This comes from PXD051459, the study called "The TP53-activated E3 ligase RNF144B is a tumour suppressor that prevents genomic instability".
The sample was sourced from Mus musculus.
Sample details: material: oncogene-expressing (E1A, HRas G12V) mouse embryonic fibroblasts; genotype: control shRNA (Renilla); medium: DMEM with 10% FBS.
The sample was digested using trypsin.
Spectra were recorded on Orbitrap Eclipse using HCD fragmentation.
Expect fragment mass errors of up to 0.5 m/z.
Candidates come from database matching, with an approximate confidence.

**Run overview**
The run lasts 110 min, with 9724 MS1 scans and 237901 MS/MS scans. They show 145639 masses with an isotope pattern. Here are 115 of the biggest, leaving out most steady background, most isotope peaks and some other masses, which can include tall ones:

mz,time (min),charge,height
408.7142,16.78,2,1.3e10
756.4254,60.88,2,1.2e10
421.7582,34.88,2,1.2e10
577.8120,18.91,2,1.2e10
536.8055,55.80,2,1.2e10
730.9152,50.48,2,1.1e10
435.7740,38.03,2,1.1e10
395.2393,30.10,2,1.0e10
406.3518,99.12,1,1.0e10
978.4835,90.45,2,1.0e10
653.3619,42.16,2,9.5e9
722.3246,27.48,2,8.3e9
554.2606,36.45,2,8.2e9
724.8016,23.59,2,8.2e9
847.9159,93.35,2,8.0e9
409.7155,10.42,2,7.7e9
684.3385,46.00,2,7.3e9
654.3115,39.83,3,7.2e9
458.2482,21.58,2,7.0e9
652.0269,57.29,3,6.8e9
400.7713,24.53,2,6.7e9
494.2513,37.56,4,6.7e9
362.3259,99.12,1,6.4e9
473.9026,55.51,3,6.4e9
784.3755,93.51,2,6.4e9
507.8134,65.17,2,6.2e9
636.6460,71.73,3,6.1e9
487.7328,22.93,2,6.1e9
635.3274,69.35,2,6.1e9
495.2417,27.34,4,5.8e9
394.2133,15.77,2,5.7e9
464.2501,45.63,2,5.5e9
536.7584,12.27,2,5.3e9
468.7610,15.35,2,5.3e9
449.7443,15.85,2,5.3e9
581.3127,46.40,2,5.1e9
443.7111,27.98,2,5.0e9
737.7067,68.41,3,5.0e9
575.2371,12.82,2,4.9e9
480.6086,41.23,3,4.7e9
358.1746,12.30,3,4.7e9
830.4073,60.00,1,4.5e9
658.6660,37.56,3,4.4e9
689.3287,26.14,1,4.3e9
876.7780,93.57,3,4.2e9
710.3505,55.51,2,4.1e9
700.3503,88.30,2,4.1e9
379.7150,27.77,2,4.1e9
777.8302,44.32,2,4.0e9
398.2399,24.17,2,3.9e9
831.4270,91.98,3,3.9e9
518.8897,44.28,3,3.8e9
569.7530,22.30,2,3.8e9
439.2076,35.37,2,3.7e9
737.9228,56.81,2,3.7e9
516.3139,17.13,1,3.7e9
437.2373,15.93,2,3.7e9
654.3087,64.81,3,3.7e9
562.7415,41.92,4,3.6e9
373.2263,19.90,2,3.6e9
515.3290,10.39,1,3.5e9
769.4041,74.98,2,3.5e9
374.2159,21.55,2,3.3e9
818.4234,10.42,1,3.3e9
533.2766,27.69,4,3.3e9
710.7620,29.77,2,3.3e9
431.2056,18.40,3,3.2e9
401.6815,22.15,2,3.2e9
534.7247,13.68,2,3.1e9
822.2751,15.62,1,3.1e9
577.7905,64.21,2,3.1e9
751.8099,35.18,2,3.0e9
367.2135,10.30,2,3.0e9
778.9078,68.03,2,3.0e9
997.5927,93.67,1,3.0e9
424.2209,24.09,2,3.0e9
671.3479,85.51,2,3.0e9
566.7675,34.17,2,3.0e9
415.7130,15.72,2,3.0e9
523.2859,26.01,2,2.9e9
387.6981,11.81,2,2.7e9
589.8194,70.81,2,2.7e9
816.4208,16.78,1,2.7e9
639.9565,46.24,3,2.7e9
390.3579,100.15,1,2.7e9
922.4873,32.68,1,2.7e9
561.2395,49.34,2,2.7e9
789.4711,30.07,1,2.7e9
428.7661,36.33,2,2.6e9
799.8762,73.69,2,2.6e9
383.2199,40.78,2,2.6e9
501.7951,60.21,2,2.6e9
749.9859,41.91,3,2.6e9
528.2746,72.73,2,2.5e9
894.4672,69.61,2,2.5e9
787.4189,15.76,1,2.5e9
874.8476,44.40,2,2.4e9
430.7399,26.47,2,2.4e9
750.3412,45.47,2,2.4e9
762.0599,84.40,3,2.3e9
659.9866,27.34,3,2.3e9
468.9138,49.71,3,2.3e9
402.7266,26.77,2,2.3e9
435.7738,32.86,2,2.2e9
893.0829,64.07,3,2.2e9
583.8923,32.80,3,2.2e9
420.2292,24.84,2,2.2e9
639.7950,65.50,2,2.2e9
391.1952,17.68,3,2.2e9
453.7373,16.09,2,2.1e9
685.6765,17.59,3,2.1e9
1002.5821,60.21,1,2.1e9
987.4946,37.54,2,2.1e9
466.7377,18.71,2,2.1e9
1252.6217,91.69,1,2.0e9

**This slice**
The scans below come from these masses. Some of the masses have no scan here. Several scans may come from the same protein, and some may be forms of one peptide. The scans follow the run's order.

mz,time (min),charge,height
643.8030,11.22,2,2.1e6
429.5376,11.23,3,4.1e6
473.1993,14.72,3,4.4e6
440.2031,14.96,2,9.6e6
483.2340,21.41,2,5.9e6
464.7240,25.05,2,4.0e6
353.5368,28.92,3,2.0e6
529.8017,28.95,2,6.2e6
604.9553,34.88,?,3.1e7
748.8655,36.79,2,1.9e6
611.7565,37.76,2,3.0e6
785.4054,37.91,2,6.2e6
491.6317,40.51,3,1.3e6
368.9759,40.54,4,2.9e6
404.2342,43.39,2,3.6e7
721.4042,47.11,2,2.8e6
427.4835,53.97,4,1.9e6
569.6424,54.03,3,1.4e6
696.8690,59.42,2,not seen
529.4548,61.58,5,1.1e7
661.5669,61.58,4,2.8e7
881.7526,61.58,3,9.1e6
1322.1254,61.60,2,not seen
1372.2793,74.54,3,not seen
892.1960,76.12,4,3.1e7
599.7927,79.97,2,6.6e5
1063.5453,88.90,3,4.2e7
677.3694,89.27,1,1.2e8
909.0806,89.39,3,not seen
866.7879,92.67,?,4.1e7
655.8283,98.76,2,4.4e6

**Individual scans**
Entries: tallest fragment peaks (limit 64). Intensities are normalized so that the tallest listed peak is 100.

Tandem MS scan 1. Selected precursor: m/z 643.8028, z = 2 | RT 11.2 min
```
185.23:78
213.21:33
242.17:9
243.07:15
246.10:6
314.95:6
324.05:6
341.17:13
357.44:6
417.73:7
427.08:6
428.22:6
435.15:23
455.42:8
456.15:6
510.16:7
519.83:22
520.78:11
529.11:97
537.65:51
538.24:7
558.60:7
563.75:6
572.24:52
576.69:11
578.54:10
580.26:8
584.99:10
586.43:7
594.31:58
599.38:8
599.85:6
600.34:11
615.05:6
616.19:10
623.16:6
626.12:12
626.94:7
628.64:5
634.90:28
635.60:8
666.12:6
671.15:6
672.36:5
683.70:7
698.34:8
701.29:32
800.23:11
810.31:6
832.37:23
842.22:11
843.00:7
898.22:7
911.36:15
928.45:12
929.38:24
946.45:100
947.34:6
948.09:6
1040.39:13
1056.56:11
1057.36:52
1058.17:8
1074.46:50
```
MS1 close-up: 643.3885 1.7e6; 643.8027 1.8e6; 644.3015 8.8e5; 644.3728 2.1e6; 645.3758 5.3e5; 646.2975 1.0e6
Annotated peaks: y3 (435.15), y4 (572.24), y5 (701.29), y6 (832.37), y7 (946.45), y8 (1074.46), y8²⁺ (537.65), y9²⁺ (594.31), b2 (213.21), b3 (341.17), b5 (586.43), y7-H2O (928.45), y7-NH3 (929.38), b3-NH3 (324.05), b6-NH3 (698.34), a2 (185.23), precursor-H2O²⁺ (634.90), y7 M+1 (947.34)
Assignment: VLQNMEHC[+57.0215]QK, 0.99
Source protein: Protein SAAL1 (Saal1, Q9D2C2)

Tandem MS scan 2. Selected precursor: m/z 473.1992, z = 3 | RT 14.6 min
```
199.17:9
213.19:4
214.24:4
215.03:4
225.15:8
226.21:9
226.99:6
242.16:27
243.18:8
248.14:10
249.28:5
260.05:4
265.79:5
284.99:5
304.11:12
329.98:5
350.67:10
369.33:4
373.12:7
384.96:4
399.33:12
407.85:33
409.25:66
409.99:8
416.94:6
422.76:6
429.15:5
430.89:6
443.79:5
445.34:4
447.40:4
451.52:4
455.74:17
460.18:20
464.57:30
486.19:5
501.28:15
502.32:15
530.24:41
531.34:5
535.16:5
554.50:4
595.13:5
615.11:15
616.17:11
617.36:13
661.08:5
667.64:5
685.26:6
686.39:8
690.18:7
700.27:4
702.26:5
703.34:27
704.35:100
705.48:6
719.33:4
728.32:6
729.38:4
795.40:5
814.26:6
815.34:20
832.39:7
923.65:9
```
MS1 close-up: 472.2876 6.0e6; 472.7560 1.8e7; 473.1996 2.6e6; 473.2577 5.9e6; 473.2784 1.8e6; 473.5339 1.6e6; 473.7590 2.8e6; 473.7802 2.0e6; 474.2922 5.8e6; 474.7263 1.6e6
Annotated peaks: y2 (304.11), y4 (530.24), y5 (690.18), b2 (248.14), b4 (486.19), b5 (615.11), b6 (728.32), y4 M+1 (531.34)
Assignment: SC[+57.0215]THELC[+57.0215]PEER, 0.85
Source protein: Nck-associated protein 1 (Nckap1, P28660)

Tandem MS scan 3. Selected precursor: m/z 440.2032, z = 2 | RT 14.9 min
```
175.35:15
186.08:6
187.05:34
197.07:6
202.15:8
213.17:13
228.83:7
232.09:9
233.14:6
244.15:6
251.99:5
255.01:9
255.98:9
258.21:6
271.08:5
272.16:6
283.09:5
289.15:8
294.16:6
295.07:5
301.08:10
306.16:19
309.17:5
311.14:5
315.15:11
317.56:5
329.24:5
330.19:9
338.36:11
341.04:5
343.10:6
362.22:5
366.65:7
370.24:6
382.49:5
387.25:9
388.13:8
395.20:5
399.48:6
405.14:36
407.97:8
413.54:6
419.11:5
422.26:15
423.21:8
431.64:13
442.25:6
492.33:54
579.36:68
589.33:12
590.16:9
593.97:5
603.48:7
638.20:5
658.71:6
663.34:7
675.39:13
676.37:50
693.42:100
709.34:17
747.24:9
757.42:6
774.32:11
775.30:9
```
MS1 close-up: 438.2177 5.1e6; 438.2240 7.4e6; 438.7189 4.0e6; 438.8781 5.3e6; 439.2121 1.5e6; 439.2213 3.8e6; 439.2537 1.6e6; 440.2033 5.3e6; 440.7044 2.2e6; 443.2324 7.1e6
Annotated peaks: y1 (175.35), y2 (306.16), y3 (405.14), y4 (492.33), y5 (579.36), y6 (693.42), b2 (187.05), b3 (301.08), y2-NH3 (289.15), y3-H2O (387.25), y6-H2O (675.39), y6-NH3 (676.37), b3-H2O (283.09), b4-H2O (370.24)
Assignment: DANSSVMR, 0.99
Source protein: Transportin-3 (Tnpo3, Q6P2B1)

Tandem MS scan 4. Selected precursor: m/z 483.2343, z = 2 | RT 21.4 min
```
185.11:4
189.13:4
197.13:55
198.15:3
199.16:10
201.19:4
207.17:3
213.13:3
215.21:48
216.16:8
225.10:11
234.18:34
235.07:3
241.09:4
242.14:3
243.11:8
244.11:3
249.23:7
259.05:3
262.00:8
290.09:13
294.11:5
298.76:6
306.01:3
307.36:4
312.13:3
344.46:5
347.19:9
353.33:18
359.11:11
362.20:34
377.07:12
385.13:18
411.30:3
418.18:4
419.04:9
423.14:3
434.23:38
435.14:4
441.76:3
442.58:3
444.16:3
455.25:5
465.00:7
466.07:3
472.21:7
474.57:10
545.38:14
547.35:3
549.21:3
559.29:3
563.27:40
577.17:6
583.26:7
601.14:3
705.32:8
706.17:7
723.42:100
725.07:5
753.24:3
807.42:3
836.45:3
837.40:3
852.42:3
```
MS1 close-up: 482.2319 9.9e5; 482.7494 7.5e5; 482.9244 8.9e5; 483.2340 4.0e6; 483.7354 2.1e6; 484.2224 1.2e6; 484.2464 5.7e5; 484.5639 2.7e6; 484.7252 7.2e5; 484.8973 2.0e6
Annotated peaks: y2 (234.18), y3 (347.19), y4 (434.23), y5 (563.27), y6 (723.42), y6²⁺ (362.20), y7 (836.45), y7²⁺ (419.04), b2 (243.11), y6-H2O (705.32), y6-H2O²⁺ (353.33), b2-H2O (225.10), b3-H2O (385.13), b5-H2O (601.14), a2 (215.21), y4 M+1 (435.14)
Assignment: EIC[+57.0215]ESISK, 0.99
Source protein: Protein SAAL1 (Saal1, Q9D2C2)

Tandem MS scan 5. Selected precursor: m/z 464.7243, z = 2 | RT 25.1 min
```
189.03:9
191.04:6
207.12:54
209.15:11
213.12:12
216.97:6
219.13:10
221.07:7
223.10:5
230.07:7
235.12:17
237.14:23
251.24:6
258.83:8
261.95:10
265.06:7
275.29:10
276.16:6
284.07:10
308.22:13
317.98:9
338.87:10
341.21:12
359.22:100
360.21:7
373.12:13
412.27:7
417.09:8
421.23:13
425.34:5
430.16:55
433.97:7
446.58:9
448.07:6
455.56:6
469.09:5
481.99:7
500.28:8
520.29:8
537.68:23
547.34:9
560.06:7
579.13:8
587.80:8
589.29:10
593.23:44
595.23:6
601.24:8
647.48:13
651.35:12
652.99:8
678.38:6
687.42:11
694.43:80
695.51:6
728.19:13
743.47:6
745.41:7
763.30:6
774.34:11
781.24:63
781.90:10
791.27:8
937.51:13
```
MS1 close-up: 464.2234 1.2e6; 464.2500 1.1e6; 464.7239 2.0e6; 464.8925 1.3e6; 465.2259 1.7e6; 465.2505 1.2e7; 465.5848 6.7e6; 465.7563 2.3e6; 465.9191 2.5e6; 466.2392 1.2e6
Annotated peaks: y2 (261.95), y3 (359.22), y4 (430.16), y5 (593.23), y6 (694.43), y7 (781.24), b2 (235.12), y3-H2O (341.21), y4-H2O (412.27), y7-H2O (763.30), b2-H2O (216.97), b3-H2O (317.98), a2 (207.12), a3 (308.22), y3 M+1 (360.21), y6 M+1 (695.51)
Assignment: FSTYAPDK, 0.99
Source protein: Zinc finger CCCH domain-containing protein 15 (Zc3h15, Q3TIV5)

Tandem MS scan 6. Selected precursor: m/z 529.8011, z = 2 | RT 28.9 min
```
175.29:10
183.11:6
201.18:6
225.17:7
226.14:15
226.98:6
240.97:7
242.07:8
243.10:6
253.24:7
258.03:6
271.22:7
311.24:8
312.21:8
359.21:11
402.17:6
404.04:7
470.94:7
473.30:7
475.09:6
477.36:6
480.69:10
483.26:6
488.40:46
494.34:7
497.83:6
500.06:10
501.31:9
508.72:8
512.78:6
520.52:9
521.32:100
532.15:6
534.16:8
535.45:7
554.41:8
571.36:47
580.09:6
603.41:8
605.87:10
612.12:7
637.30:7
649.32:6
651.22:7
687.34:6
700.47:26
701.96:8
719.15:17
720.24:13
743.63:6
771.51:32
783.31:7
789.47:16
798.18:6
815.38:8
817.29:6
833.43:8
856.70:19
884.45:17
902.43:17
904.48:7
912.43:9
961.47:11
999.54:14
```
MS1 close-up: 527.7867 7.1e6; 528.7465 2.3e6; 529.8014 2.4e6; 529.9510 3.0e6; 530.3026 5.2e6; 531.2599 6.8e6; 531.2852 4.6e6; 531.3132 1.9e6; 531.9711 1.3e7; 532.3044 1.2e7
Annotated peaks: y1 (175.29), y3 (359.21), y4 (488.40), y5 (603.41), y7 (789.47), y8 (902.43), b5 (571.36), b6 (700.47), b7 (771.51), y2-NH3 (271.22), b2-NH3 (253.24), b5-NH3 (554.41)
Assignment: RISVDEALR, 0.99
Source protein: Mitogen-activated protein kinase 9 (Mapk9, Q9WTU6)

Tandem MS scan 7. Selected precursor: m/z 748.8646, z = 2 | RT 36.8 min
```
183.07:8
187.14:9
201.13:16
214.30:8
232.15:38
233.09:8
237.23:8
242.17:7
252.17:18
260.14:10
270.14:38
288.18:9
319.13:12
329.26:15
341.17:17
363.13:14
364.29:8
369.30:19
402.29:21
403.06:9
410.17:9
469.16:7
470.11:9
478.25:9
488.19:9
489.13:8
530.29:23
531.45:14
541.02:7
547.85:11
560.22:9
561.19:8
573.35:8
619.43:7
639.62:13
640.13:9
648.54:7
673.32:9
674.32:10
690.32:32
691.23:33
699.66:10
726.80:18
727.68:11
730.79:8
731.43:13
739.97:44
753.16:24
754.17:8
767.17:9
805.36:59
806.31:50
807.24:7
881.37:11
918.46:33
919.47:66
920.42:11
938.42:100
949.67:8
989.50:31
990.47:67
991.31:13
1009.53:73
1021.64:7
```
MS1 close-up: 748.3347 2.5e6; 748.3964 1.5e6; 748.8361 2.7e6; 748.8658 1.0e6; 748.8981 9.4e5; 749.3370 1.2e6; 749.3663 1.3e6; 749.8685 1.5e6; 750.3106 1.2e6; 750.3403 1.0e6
Annotated peaks: y3 (363.13), y4 (478.25), y6 (753.16), y7 (881.37), y8 (938.42), y9 (1009.53), b2 (201.13), b3 (288.18), b5 (488.19), b2-H2O (183.07), b3-H2O (270.14), b4-H2O (369.30), a3 (260.14), b5-H2O or y8²⁺ (470.11), precursor-H2O²⁺ (739.97), y6 M+1 (754.17)
Assignment: LSSVTAGQFQDSEK, 0.99
Source protein: tRNA (32-2'-O)-methyltransferase regulator THADA (Thada, A8C756)

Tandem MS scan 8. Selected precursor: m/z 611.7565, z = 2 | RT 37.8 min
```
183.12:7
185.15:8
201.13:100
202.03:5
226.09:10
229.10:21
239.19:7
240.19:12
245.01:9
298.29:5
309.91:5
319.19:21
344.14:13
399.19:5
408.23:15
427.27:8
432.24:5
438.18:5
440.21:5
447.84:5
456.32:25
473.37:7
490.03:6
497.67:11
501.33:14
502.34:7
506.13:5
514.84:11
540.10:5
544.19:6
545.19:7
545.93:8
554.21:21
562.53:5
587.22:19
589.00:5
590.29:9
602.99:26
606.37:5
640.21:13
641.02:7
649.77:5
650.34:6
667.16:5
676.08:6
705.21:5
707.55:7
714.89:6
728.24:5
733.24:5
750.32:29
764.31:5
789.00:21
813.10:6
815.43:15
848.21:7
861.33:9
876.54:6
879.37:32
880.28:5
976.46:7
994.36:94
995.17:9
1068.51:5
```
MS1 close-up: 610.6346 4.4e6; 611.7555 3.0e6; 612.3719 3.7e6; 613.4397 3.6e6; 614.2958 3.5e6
Annotated peaks: y3 (319.19), y4 (456.32), y5 (587.22), y6 (750.32), y7 (879.37), y7²⁺ (440.21), y8 (994.36), y8²⁺ (497.67), y9²⁺ (554.21), b2 (229.10), b3 (344.14), y4-H2O (438.18), y6-NH3 (733.24), y7-H2O (861.33), y8-H2O (976.46), a2 (201.13), precursor-H2O²⁺ (602.99), y7 M+1 (880.28), y8 M+1 (995.17)
Assignment: DLDEYMHGDK, 0.99
Source protein: Phosphorylated adapter RNA export protein (Phax, Q9JJT9)

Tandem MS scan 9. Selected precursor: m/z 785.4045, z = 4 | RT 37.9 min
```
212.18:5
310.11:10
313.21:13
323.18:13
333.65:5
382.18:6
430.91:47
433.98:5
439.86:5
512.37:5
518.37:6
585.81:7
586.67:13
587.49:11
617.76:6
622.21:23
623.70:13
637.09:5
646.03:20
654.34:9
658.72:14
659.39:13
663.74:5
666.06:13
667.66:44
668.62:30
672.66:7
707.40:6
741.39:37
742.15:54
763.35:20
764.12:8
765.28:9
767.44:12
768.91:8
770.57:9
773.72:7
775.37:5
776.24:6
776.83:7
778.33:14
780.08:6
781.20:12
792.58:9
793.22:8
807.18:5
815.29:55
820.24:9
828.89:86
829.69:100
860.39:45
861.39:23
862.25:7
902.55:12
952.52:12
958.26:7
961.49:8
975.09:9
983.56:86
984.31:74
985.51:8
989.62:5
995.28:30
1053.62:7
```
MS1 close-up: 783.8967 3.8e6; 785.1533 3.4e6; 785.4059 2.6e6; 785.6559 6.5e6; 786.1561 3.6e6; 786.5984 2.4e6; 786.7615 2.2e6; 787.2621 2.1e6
Annotated peaks: y4 (512.37), y6 (666.06), y6²⁺ (333.65), y7 (763.35), y7²⁺ (382.18), y8 (860.39), y8²⁺ (430.91), y11²⁺ (586.67), y14²⁺ (741.39), y17²⁺ (902.55), b10²⁺ (518.37), b13²⁺ (667.66), b15²⁺ (765.28), b16²⁺ (828.89), b19²⁺ (983.56), b23³⁺ (792.58), y8 M+1 (861.39)
Assignment: GRRPTTPAPTPTTPPQPPDPSQPPPGPMQH via the M+1 peak, 0.90
Source protein: E3 ubiquitin-protein ligase PPP1R11 (Ppp1r11, Q8K1L5)

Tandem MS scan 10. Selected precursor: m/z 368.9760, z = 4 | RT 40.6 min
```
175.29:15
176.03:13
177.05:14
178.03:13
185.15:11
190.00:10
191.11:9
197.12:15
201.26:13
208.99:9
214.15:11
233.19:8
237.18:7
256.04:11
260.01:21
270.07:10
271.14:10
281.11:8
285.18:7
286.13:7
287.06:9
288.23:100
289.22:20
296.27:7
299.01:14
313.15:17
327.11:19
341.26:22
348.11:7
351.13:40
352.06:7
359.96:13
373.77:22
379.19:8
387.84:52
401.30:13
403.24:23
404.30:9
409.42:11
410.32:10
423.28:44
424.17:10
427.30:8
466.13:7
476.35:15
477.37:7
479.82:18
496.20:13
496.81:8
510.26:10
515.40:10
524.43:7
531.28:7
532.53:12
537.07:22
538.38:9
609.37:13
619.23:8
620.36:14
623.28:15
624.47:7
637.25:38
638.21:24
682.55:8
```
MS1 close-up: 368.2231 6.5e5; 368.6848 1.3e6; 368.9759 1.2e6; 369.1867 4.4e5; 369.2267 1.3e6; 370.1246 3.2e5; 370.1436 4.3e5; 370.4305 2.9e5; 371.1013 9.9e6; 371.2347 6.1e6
Annotated peaks: y1 (175.29), y2 (288.23), y3 (401.30), y4 (515.40), y9²⁺ (532.53), b2 (214.15), b3 (313.15), b5 (538.38), b6 (637.25), b8²⁺ (423.28), b9²⁺ (479.82), b10²⁺ (537.07), b3-NH3 (296.27), a3 (285.18), b7²⁺ or y10³⁺ (387.84)
Assignment: GRVPQVHALNILR, 0.99
Source protein: tRNA (32-2'-O)-methyltransferase regulator THADA (Thada, A8C756)

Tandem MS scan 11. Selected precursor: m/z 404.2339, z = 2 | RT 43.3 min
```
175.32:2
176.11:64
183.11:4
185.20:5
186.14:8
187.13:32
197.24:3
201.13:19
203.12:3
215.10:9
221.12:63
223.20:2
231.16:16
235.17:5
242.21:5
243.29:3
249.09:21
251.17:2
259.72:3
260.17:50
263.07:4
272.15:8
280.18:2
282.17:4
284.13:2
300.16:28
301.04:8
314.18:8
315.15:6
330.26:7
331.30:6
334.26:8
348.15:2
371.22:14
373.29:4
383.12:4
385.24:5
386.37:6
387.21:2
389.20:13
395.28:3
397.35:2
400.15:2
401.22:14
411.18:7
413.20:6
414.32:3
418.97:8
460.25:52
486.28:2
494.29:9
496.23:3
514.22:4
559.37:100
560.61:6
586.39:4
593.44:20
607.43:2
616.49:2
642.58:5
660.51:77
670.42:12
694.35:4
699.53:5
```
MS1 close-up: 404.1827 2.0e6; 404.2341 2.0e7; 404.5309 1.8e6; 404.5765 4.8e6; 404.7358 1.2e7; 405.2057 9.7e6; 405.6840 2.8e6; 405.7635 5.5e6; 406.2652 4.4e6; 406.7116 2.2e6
Annotated peaks: y2 (260.17), y3 (389.20), y4 (460.25), y5 (559.37), y6 (660.51), b2 (249.09), b3 (348.15), y2-H2O (242.21), y3-H2O (371.22), b3-H2O (330.26), b4-H2O (401.22), a2 (221.12)
Assignment: FTVAELK, 0.80
Source protein: Splicing factor 3B subunit 2 (Sf3b2, Q3UJB0), if the peptide is right

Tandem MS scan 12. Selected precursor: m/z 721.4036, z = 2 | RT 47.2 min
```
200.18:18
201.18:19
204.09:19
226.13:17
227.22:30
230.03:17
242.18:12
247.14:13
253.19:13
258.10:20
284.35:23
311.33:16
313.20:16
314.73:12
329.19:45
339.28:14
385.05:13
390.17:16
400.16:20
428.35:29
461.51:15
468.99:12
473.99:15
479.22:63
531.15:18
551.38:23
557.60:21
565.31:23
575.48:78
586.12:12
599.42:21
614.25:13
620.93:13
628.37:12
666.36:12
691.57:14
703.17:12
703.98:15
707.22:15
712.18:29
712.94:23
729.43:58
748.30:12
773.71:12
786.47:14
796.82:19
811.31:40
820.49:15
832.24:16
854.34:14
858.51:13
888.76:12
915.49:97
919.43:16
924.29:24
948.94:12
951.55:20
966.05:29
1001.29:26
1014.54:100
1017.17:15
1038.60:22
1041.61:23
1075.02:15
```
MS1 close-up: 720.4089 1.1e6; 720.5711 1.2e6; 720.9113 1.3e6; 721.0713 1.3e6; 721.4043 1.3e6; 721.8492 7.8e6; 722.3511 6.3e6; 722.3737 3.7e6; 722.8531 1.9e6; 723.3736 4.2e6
Annotated peaks: y5 (575.48), y7 (729.43), y8 (858.51), y9 (915.49), y10 (1014.54), y13²⁺ (628.37), b3 (258.10), b4 (329.19), b5 (428.35), a5 (400.16)
Assignment: VSAAVVGEPGVTVTR, 0.99
Source protein: Transketolase (Tkt, P40142)

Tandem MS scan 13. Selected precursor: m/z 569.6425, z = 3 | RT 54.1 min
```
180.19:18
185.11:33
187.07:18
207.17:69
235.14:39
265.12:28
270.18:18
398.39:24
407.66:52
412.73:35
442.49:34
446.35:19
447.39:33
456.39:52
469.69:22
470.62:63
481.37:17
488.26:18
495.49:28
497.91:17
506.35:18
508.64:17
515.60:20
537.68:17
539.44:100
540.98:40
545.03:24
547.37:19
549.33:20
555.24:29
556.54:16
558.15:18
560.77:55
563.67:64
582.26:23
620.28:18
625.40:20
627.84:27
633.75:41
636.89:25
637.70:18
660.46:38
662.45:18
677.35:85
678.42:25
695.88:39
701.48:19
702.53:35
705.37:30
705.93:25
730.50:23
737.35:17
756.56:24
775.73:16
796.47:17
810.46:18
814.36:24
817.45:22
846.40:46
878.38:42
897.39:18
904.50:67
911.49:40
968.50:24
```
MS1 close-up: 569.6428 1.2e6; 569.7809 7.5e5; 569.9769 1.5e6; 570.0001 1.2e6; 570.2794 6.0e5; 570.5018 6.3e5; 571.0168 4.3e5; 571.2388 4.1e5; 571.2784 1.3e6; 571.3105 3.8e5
Annotated peaks: y4 (549.33), y5 (620.28), y6 (677.35), y7 (814.36), y7²⁺ (407.66), y8 (911.49), y8²⁺ (456.39), y11²⁺ (636.89), y12²⁺ (705.37), y12³⁺ (470.62), y14²⁺ (810.46), y14³⁺ (540.98), b2 (185.11), b5 (582.26), b7 (796.47), b8²⁺ (447.39), a3 (270.18), y6 M+1 (678.42)
Assignment: SPLHFLTPHGAFQVR, 0.99
Source protein: RNA ligase 1 (Rlig1, Q8BHN7)

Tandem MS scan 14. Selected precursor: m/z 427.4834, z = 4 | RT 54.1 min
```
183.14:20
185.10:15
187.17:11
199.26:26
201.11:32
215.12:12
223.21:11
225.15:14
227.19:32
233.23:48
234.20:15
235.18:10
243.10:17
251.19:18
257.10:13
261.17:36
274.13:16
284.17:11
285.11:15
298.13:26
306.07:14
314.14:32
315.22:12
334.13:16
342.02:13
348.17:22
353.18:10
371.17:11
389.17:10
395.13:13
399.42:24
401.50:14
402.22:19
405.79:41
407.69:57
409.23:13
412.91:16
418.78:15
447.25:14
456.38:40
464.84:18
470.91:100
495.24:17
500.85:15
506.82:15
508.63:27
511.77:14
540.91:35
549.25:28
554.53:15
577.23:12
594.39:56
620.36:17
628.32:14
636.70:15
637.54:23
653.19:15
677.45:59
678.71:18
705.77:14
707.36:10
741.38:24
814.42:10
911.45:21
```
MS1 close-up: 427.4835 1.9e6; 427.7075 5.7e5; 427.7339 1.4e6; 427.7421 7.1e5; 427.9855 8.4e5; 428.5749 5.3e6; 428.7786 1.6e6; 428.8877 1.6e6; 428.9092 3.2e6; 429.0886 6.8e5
Same neutral mass as scan 13, at another charge and at about the same time. The peaks in common include that scan's y5, y6, y7, y7²⁺, y8, y8²⁺, y12³⁺ and y14³⁺.
Annotated peaks: y2 (274.13), y3 (402.22), y4 (549.25), y5 (620.36), y6 (677.45), y7 (814.42), y7²⁺ (407.69), y8 (911.45), y8²⁺ (456.38), y12³⁺ (470.91), y14³⁺ (540.91), b2 (185.10), b3 (298.13), b6²⁺ (348.17), b8²⁺ (447.25), y2-NH3 (257.10), y9²⁺ or b9-H2O²⁺ (506.82)
Assignment: SPLHFLTPHGAFQVR, 0.99
Source protein: RNA ligase 1 (Rlig1, Q8BHN7)

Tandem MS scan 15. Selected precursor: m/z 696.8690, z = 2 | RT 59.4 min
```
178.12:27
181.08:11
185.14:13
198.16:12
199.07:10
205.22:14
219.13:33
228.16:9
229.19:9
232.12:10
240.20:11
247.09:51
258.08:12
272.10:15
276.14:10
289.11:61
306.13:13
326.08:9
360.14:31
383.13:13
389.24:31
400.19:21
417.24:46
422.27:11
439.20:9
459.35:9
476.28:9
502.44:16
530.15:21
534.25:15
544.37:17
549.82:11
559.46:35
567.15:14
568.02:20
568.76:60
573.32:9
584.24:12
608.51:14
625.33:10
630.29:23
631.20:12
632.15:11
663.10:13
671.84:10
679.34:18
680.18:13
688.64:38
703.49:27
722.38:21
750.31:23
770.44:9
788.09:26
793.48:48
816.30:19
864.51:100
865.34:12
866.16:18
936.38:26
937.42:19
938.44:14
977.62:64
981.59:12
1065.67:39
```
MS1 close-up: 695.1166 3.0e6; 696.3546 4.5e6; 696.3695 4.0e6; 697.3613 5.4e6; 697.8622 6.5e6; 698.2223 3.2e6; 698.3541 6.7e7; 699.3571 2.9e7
Annotated peaks: no ion series assigned
Assignment: unknown

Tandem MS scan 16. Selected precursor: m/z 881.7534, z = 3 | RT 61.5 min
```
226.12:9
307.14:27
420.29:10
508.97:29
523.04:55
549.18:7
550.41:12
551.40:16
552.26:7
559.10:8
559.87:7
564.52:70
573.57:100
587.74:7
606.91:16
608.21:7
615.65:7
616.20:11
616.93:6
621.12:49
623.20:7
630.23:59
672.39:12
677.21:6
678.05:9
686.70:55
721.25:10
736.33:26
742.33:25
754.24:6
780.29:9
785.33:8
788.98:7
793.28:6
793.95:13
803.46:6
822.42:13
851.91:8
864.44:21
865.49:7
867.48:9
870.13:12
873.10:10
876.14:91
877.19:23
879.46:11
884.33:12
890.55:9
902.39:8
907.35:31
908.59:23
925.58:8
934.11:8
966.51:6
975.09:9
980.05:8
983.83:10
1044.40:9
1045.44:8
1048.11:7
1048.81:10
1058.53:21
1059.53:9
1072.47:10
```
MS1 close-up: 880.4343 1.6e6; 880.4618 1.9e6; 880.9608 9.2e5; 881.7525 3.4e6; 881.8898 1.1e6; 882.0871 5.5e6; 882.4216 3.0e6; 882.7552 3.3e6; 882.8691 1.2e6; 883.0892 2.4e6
Annotated peaks: y2 (307.14), y3 (420.29), y4 (549.18), y7 (864.44), y9 (1058.53), b6 (721.25), b7 (907.35), b8 (1044.40), b8²⁺ (523.04), b9²⁺ (573.57), b10²⁺ (630.23), b11²⁺ (686.70), b13²⁺ (793.28), b15²⁺ (890.55), b16²⁺ (934.11), b17²⁺ (983.83), b18²⁺ (1048.11), b19³⁺ (742.33), precursor-H2O³⁺ (876.14), y7 M+1 (865.49), y9 M+1 (1059.53)
Assignment: RC[+57.0215]EAFGWHTIIVDGHSVEELC[+57.0215]K, 0.99
Source protein: Transketolase (Tkt, P40142)

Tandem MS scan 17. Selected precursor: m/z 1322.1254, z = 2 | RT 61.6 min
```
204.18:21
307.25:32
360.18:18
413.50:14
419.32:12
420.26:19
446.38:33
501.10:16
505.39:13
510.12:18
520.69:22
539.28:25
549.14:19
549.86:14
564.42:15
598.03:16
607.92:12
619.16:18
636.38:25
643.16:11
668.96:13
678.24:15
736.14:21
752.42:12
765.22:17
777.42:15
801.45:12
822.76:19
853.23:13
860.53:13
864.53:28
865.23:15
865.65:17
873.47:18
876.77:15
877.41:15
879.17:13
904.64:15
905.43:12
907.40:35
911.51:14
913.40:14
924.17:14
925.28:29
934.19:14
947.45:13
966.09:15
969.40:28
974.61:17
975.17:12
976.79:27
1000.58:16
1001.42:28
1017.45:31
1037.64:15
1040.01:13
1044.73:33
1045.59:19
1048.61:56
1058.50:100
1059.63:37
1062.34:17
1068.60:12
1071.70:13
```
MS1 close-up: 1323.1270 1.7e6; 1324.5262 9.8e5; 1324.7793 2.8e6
Same neutral mass as scan 16, at another charge and at about the same time. The peaks in common include that scan's b7, b8, y2, y3, y4, y7 and y9.
Annotated peaks: y2 (307.25), y3 (420.26), y4 (549.14), y5 (678.24), y6 (777.42), y7 (864.53), y8 (1001.42), y9 (1058.50), b3 (446.38), b7 (907.40), b8 (1044.73), a5 (636.38), b8 M+1 (1045.59), y9 M+1 (1059.63)
Assignment: RC[+57.0215]EAFGWHTIIVDGHSVEELC[+57.0215]K, 0.99
Source protein: Transketolase (Tkt, P40142)

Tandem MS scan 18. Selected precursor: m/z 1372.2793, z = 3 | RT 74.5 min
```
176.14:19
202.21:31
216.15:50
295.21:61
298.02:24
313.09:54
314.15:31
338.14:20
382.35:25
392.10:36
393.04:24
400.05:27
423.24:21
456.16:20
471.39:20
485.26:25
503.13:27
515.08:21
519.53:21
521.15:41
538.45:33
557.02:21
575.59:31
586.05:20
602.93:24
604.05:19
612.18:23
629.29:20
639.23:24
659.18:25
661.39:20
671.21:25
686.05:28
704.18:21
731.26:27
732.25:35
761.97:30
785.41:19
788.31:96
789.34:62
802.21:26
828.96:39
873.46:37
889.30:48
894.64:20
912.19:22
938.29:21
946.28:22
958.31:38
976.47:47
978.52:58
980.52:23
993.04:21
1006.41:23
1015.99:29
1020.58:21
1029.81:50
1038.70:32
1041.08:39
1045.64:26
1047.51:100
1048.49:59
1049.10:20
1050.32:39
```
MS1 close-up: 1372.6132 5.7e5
Annotated peaks: y3 (392.10), y4 (521.15), y6 (731.26), y7 (788.31), y8 (889.30), y9 (976.47), y10 (1047.51), b5 (485.26), b7 (659.18), y4-H2O (503.13), y7 M+1 (789.34), y10 M+1 (1048.49)
Assignment: ATPSQSSSINDISSMSTEHTLASDTDSSLDASTGPLEGC[+57.0215]R via the M+2 peak, 0.90
Source protein: Mitogen-activated protein kinase 9 (Mapk9, Q9WTU6)

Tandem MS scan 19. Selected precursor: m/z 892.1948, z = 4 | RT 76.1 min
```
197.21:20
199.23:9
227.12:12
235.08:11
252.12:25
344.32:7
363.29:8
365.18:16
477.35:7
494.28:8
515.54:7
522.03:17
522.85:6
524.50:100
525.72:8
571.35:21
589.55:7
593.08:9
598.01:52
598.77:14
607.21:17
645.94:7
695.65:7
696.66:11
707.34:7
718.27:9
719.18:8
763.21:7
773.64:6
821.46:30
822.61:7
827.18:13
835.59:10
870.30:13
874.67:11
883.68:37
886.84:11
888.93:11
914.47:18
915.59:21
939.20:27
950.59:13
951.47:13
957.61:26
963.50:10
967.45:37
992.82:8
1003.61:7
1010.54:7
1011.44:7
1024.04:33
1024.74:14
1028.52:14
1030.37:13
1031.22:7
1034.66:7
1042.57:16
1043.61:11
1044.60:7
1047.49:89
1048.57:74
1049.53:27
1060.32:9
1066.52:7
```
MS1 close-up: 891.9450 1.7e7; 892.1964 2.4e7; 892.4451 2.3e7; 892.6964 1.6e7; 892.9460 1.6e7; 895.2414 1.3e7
Annotated peaks: y3 (363.29), y4 (477.35), y6 (707.34), y7 (821.46), y8 (950.59), y9 (1047.49), y9²⁺ (524.50), y10²⁺ (598.01), b6 (718.27), b8 (914.47), b9 (1042.57), b9²⁺ (522.03), b10²⁺ (571.35), b11²⁺ (607.21), b17²⁺ (888.93), b19²⁺ (967.45), y9-NH3 or b29³⁺ (1030.37), y7 M+1 (822.61), b9 M+1 (1043.61), y9 M+1 (1048.57)
Assignment: GIYLRDPVQVAAPSDHGVGIEPVFPENTENSEK via the M+1 peak, 0.75 or GIYLRDPVQ[+0.9840]VAAPSDHGVGIEPVFPENTENSEK, 0.10
Source protein: Tripeptidyl-peptidase 2 (Tpp2, Q64514), if the peptide is right

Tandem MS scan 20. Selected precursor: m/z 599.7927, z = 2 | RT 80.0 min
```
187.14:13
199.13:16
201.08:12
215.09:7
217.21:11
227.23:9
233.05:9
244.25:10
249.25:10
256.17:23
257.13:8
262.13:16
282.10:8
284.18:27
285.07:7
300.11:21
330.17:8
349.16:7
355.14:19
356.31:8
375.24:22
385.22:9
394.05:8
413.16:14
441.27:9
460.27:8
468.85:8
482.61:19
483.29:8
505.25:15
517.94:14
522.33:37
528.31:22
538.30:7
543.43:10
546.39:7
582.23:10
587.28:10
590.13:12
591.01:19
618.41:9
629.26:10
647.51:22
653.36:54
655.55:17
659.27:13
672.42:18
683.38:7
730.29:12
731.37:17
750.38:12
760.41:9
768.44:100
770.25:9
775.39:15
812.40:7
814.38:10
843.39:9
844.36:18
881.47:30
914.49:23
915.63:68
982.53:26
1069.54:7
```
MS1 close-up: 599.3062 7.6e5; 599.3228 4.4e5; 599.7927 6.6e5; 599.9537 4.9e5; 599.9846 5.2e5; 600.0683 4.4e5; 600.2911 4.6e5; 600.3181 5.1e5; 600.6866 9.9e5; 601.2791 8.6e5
Annotated peaks: y2 (262.13), y3 (375.24), y4 (522.33), y5 (653.36), y6 (768.44), y7 (881.47), y7²⁺ (441.27), y8 (982.53), y9 (1069.54), b2 (217.21), b5 (546.39), y4-NH3 (505.25), y6-H2O (750.38), b2-H2O (199.13), b3-H2O (300.11), b4-H2O (413.16), b5-H2O (528.31), b6-H2O (659.27), precursor-H2O²⁺ (591.01)
Assignment: ESTLDMFLSR, 0.99
Source protein: tRNA (32-2'-O)-methyltransferase regulator THADA (Thada, A8C756)

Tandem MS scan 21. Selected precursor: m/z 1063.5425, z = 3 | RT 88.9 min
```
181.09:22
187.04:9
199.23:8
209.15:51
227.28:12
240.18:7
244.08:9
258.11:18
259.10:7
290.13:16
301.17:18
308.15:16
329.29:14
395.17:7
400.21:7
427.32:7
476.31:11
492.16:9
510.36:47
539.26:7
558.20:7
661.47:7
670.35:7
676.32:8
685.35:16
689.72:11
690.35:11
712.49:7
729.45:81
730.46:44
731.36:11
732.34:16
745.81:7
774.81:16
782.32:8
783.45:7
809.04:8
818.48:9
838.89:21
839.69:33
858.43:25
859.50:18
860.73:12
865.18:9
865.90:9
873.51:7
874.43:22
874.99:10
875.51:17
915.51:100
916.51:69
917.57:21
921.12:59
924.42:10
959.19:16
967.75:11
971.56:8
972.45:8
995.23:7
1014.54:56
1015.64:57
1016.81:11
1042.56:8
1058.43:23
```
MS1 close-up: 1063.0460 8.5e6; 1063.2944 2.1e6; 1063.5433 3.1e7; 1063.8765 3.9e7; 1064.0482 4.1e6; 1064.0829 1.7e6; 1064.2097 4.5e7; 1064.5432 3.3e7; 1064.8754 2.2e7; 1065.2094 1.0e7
Against scan 12, this peptide measures about 1746.81 Da heavier. Shared peaks include that scan's y7, y8, y9 and y10.
Annotated peaks: y4 (476.31), y7 (729.45), y8 (858.43), y9 (915.51), y10 (1014.54), b2 (227.28), b4 (427.32), b8 (971.56), b13²⁺ (745.81), b15²⁺ (838.89), b16²⁺ (874.43), b17²⁺ (924.42), b18²⁺ (967.75), y2-H2O (258.11), y5-NH3 (558.20), b2-H2O (209.15), a2 (199.23), y7 M+1 (730.46), y9 M+1 (916.51)
Assignment: ILTVEDHYYEGGIGEAVSAAVVGEPGVTVTR, 0.99
Source protein: Transketolase (Tkt, P40142)

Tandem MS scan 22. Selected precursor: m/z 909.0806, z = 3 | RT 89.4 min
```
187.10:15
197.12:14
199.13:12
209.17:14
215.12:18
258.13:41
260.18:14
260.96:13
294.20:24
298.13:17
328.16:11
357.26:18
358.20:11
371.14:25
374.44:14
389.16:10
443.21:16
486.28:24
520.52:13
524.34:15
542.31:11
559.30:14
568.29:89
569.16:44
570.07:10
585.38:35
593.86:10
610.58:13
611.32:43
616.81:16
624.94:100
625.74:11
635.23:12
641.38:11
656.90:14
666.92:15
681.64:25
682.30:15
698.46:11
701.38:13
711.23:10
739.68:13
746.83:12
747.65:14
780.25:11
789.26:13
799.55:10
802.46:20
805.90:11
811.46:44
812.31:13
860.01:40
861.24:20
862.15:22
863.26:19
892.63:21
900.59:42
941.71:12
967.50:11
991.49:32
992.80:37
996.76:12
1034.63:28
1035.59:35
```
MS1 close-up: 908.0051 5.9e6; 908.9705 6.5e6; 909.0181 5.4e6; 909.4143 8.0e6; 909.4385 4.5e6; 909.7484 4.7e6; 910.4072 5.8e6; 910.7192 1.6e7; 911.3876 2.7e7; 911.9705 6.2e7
Annotated peaks: y3 (389.16), y5 (635.23), y7 (862.15), y8 (991.49), b7 (789.26), b8 (860.01), b10²⁺ (568.29), b11²⁺ (624.94), b13²⁺ (746.83), b14²⁺ (811.46)
Assignment: AHNAEHEAC[+57.0215]DLLMEIEQVDMLEK, 0.99
Source protein: 26S proteasome non-ATPase regulatory subunit 2 (Psmd2, Q8VDM4)

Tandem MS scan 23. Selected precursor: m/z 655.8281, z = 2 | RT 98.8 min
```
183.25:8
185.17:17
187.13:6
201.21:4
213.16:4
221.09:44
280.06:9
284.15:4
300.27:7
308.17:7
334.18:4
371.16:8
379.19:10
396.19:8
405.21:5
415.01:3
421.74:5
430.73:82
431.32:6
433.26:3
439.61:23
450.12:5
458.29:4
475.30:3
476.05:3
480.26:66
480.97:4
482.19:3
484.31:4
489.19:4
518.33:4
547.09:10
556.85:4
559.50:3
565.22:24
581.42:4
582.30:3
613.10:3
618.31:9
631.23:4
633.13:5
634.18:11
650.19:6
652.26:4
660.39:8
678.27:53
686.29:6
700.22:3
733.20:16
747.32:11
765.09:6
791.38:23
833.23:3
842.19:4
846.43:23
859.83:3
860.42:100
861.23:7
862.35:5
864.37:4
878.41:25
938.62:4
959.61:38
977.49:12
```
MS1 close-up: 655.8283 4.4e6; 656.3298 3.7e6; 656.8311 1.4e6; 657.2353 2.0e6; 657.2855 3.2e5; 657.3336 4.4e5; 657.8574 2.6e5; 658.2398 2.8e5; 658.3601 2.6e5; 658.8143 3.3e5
Annotated peaks: y2 (221.09), y3 (334.18), y4 (433.26), b2 (308.17), b3 (379.19), b4 (450.12), b5 (565.22), b6 (678.27), b7 (791.38), b8 (878.41), b9 (977.49), b5-H2O (547.09), b6-H2O (660.39), b8-H2O (860.42), a2 (280.06), b8-H2O M+1 (861.23)
Assignment: C[+57.0215]FAADIISVLAM, 0.99
Source protein: 26S proteasome non-ATPase regulatory subunit 2 (Psmd2, Q8VDM4)

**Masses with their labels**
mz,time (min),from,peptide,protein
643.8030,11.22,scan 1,VLQNMEHC[+57.0215]QK,Saal1
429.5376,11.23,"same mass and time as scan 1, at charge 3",VLQNMEHC[+57.0215]QK,Saal1
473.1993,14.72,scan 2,SC[+57.0215]THELC[+57.0215]PEER,Nckap1
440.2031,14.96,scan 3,DANSSVMR,Tnpo3
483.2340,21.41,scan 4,EIC[+57.0215]ESISK,Saal1
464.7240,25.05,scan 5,FSTYAPDK,Zc3h15
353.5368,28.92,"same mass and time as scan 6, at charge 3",RISVDEALR,Mapk9
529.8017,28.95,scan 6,RISVDEALR,Mapk9
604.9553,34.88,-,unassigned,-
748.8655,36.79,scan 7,LSSVTAGQFQDSEK,Thada
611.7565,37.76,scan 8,DLDEYMHGDK,Phax
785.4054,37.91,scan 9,GRRPTTPAPTPTTPPQPPDPSQPPPGPMQH via the M+1 peak,Ppp1r11
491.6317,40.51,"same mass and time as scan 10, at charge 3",GRVPQVHALNILR,Thada
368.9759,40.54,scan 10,GRVPQVHALNILR,Thada
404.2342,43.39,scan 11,FTVAELK (uncertain),"Sf3b2, if the peptide is right"
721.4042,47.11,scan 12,VSAAVVGEPGVTVTR,Tkt
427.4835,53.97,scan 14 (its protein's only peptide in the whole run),SPLHFLTPHGAFQVR,Rlig1 (rests on one peptide)
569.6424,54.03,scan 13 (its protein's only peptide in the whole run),SPLHFLTPHGAFQVR,Rlig1 (rests on one peptide)
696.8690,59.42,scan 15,unassigned,-
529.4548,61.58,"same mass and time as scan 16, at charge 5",RC[+57.0215]EAFGWHTIIVDGHSVEELC[+57.0215]K,Tkt
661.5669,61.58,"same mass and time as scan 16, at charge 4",RC[+57.0215]EAFGWHTIIVDGHSVEELC[+57.0215]K,Tkt
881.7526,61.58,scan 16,RC[+57.0215]EAFGWHTIIVDGHSVEELC[+57.0215]K,Tkt
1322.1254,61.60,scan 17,RC[+57.0215]EAFGWHTIIVDGHSVEELC[+57.0215]K,Tkt
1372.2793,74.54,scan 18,ATPSQSSSINDISSMSTEHTLASDTDSSLDASTGPLEGC[+57.0215]R via the M+2 peak,Mapk9
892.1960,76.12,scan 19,GIYLRDPVQVAAPSDHGVGIEPVFPENTENSEK via the M+1 peak (uncertain),"Tpp2, if the peptide is right"
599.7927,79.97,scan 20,ESTLDMFLSR,Thada
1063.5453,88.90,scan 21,ILTVEDHYYEGGIGEAVSAAVVGEPGVTVTR,Tkt
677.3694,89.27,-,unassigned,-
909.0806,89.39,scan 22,AHNAEHEAC[+57.0215]DLLMEIEQVDMLEK,Psmd2
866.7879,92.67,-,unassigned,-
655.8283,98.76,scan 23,C[+57.0215]FAADIISVLAM,Psmd2

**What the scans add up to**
- Scans 1 and 4: 2 peptides of Protein SAAL1 (Saal1, Q9D2C2). These scans cover residues 126-133 and 359-368 of its 474 residues.
- Scans 6 and 18: 2 peptides of Mitogen-activated protein kinase 9 (Mapk9, Q9WTU6). These scans cover residues 309-317 and 384-423 of its 423 residues.
- Scans 7, 10 and 20: 3 peptides of tRNA (32-2'-O)-methyltransferase regulator THADA (Thada, A8C756). These scans cover residues 349-358, 804-817 and 1194-1206 of its 1938 residues.
- Scans 12, 16, 17 and 21: 3 peptides of Transketolase (Tkt, P40142). These scans cover residues 205-226 and 556-586 of its 623 residues.
- Scans 22 and 23: 2 peptides of 26S proteasome non-ATPase regulatory subunit 2 (Psmd2, Q8VDM4). These scans cover residues 120-131 and 197-219 of its 908 residues.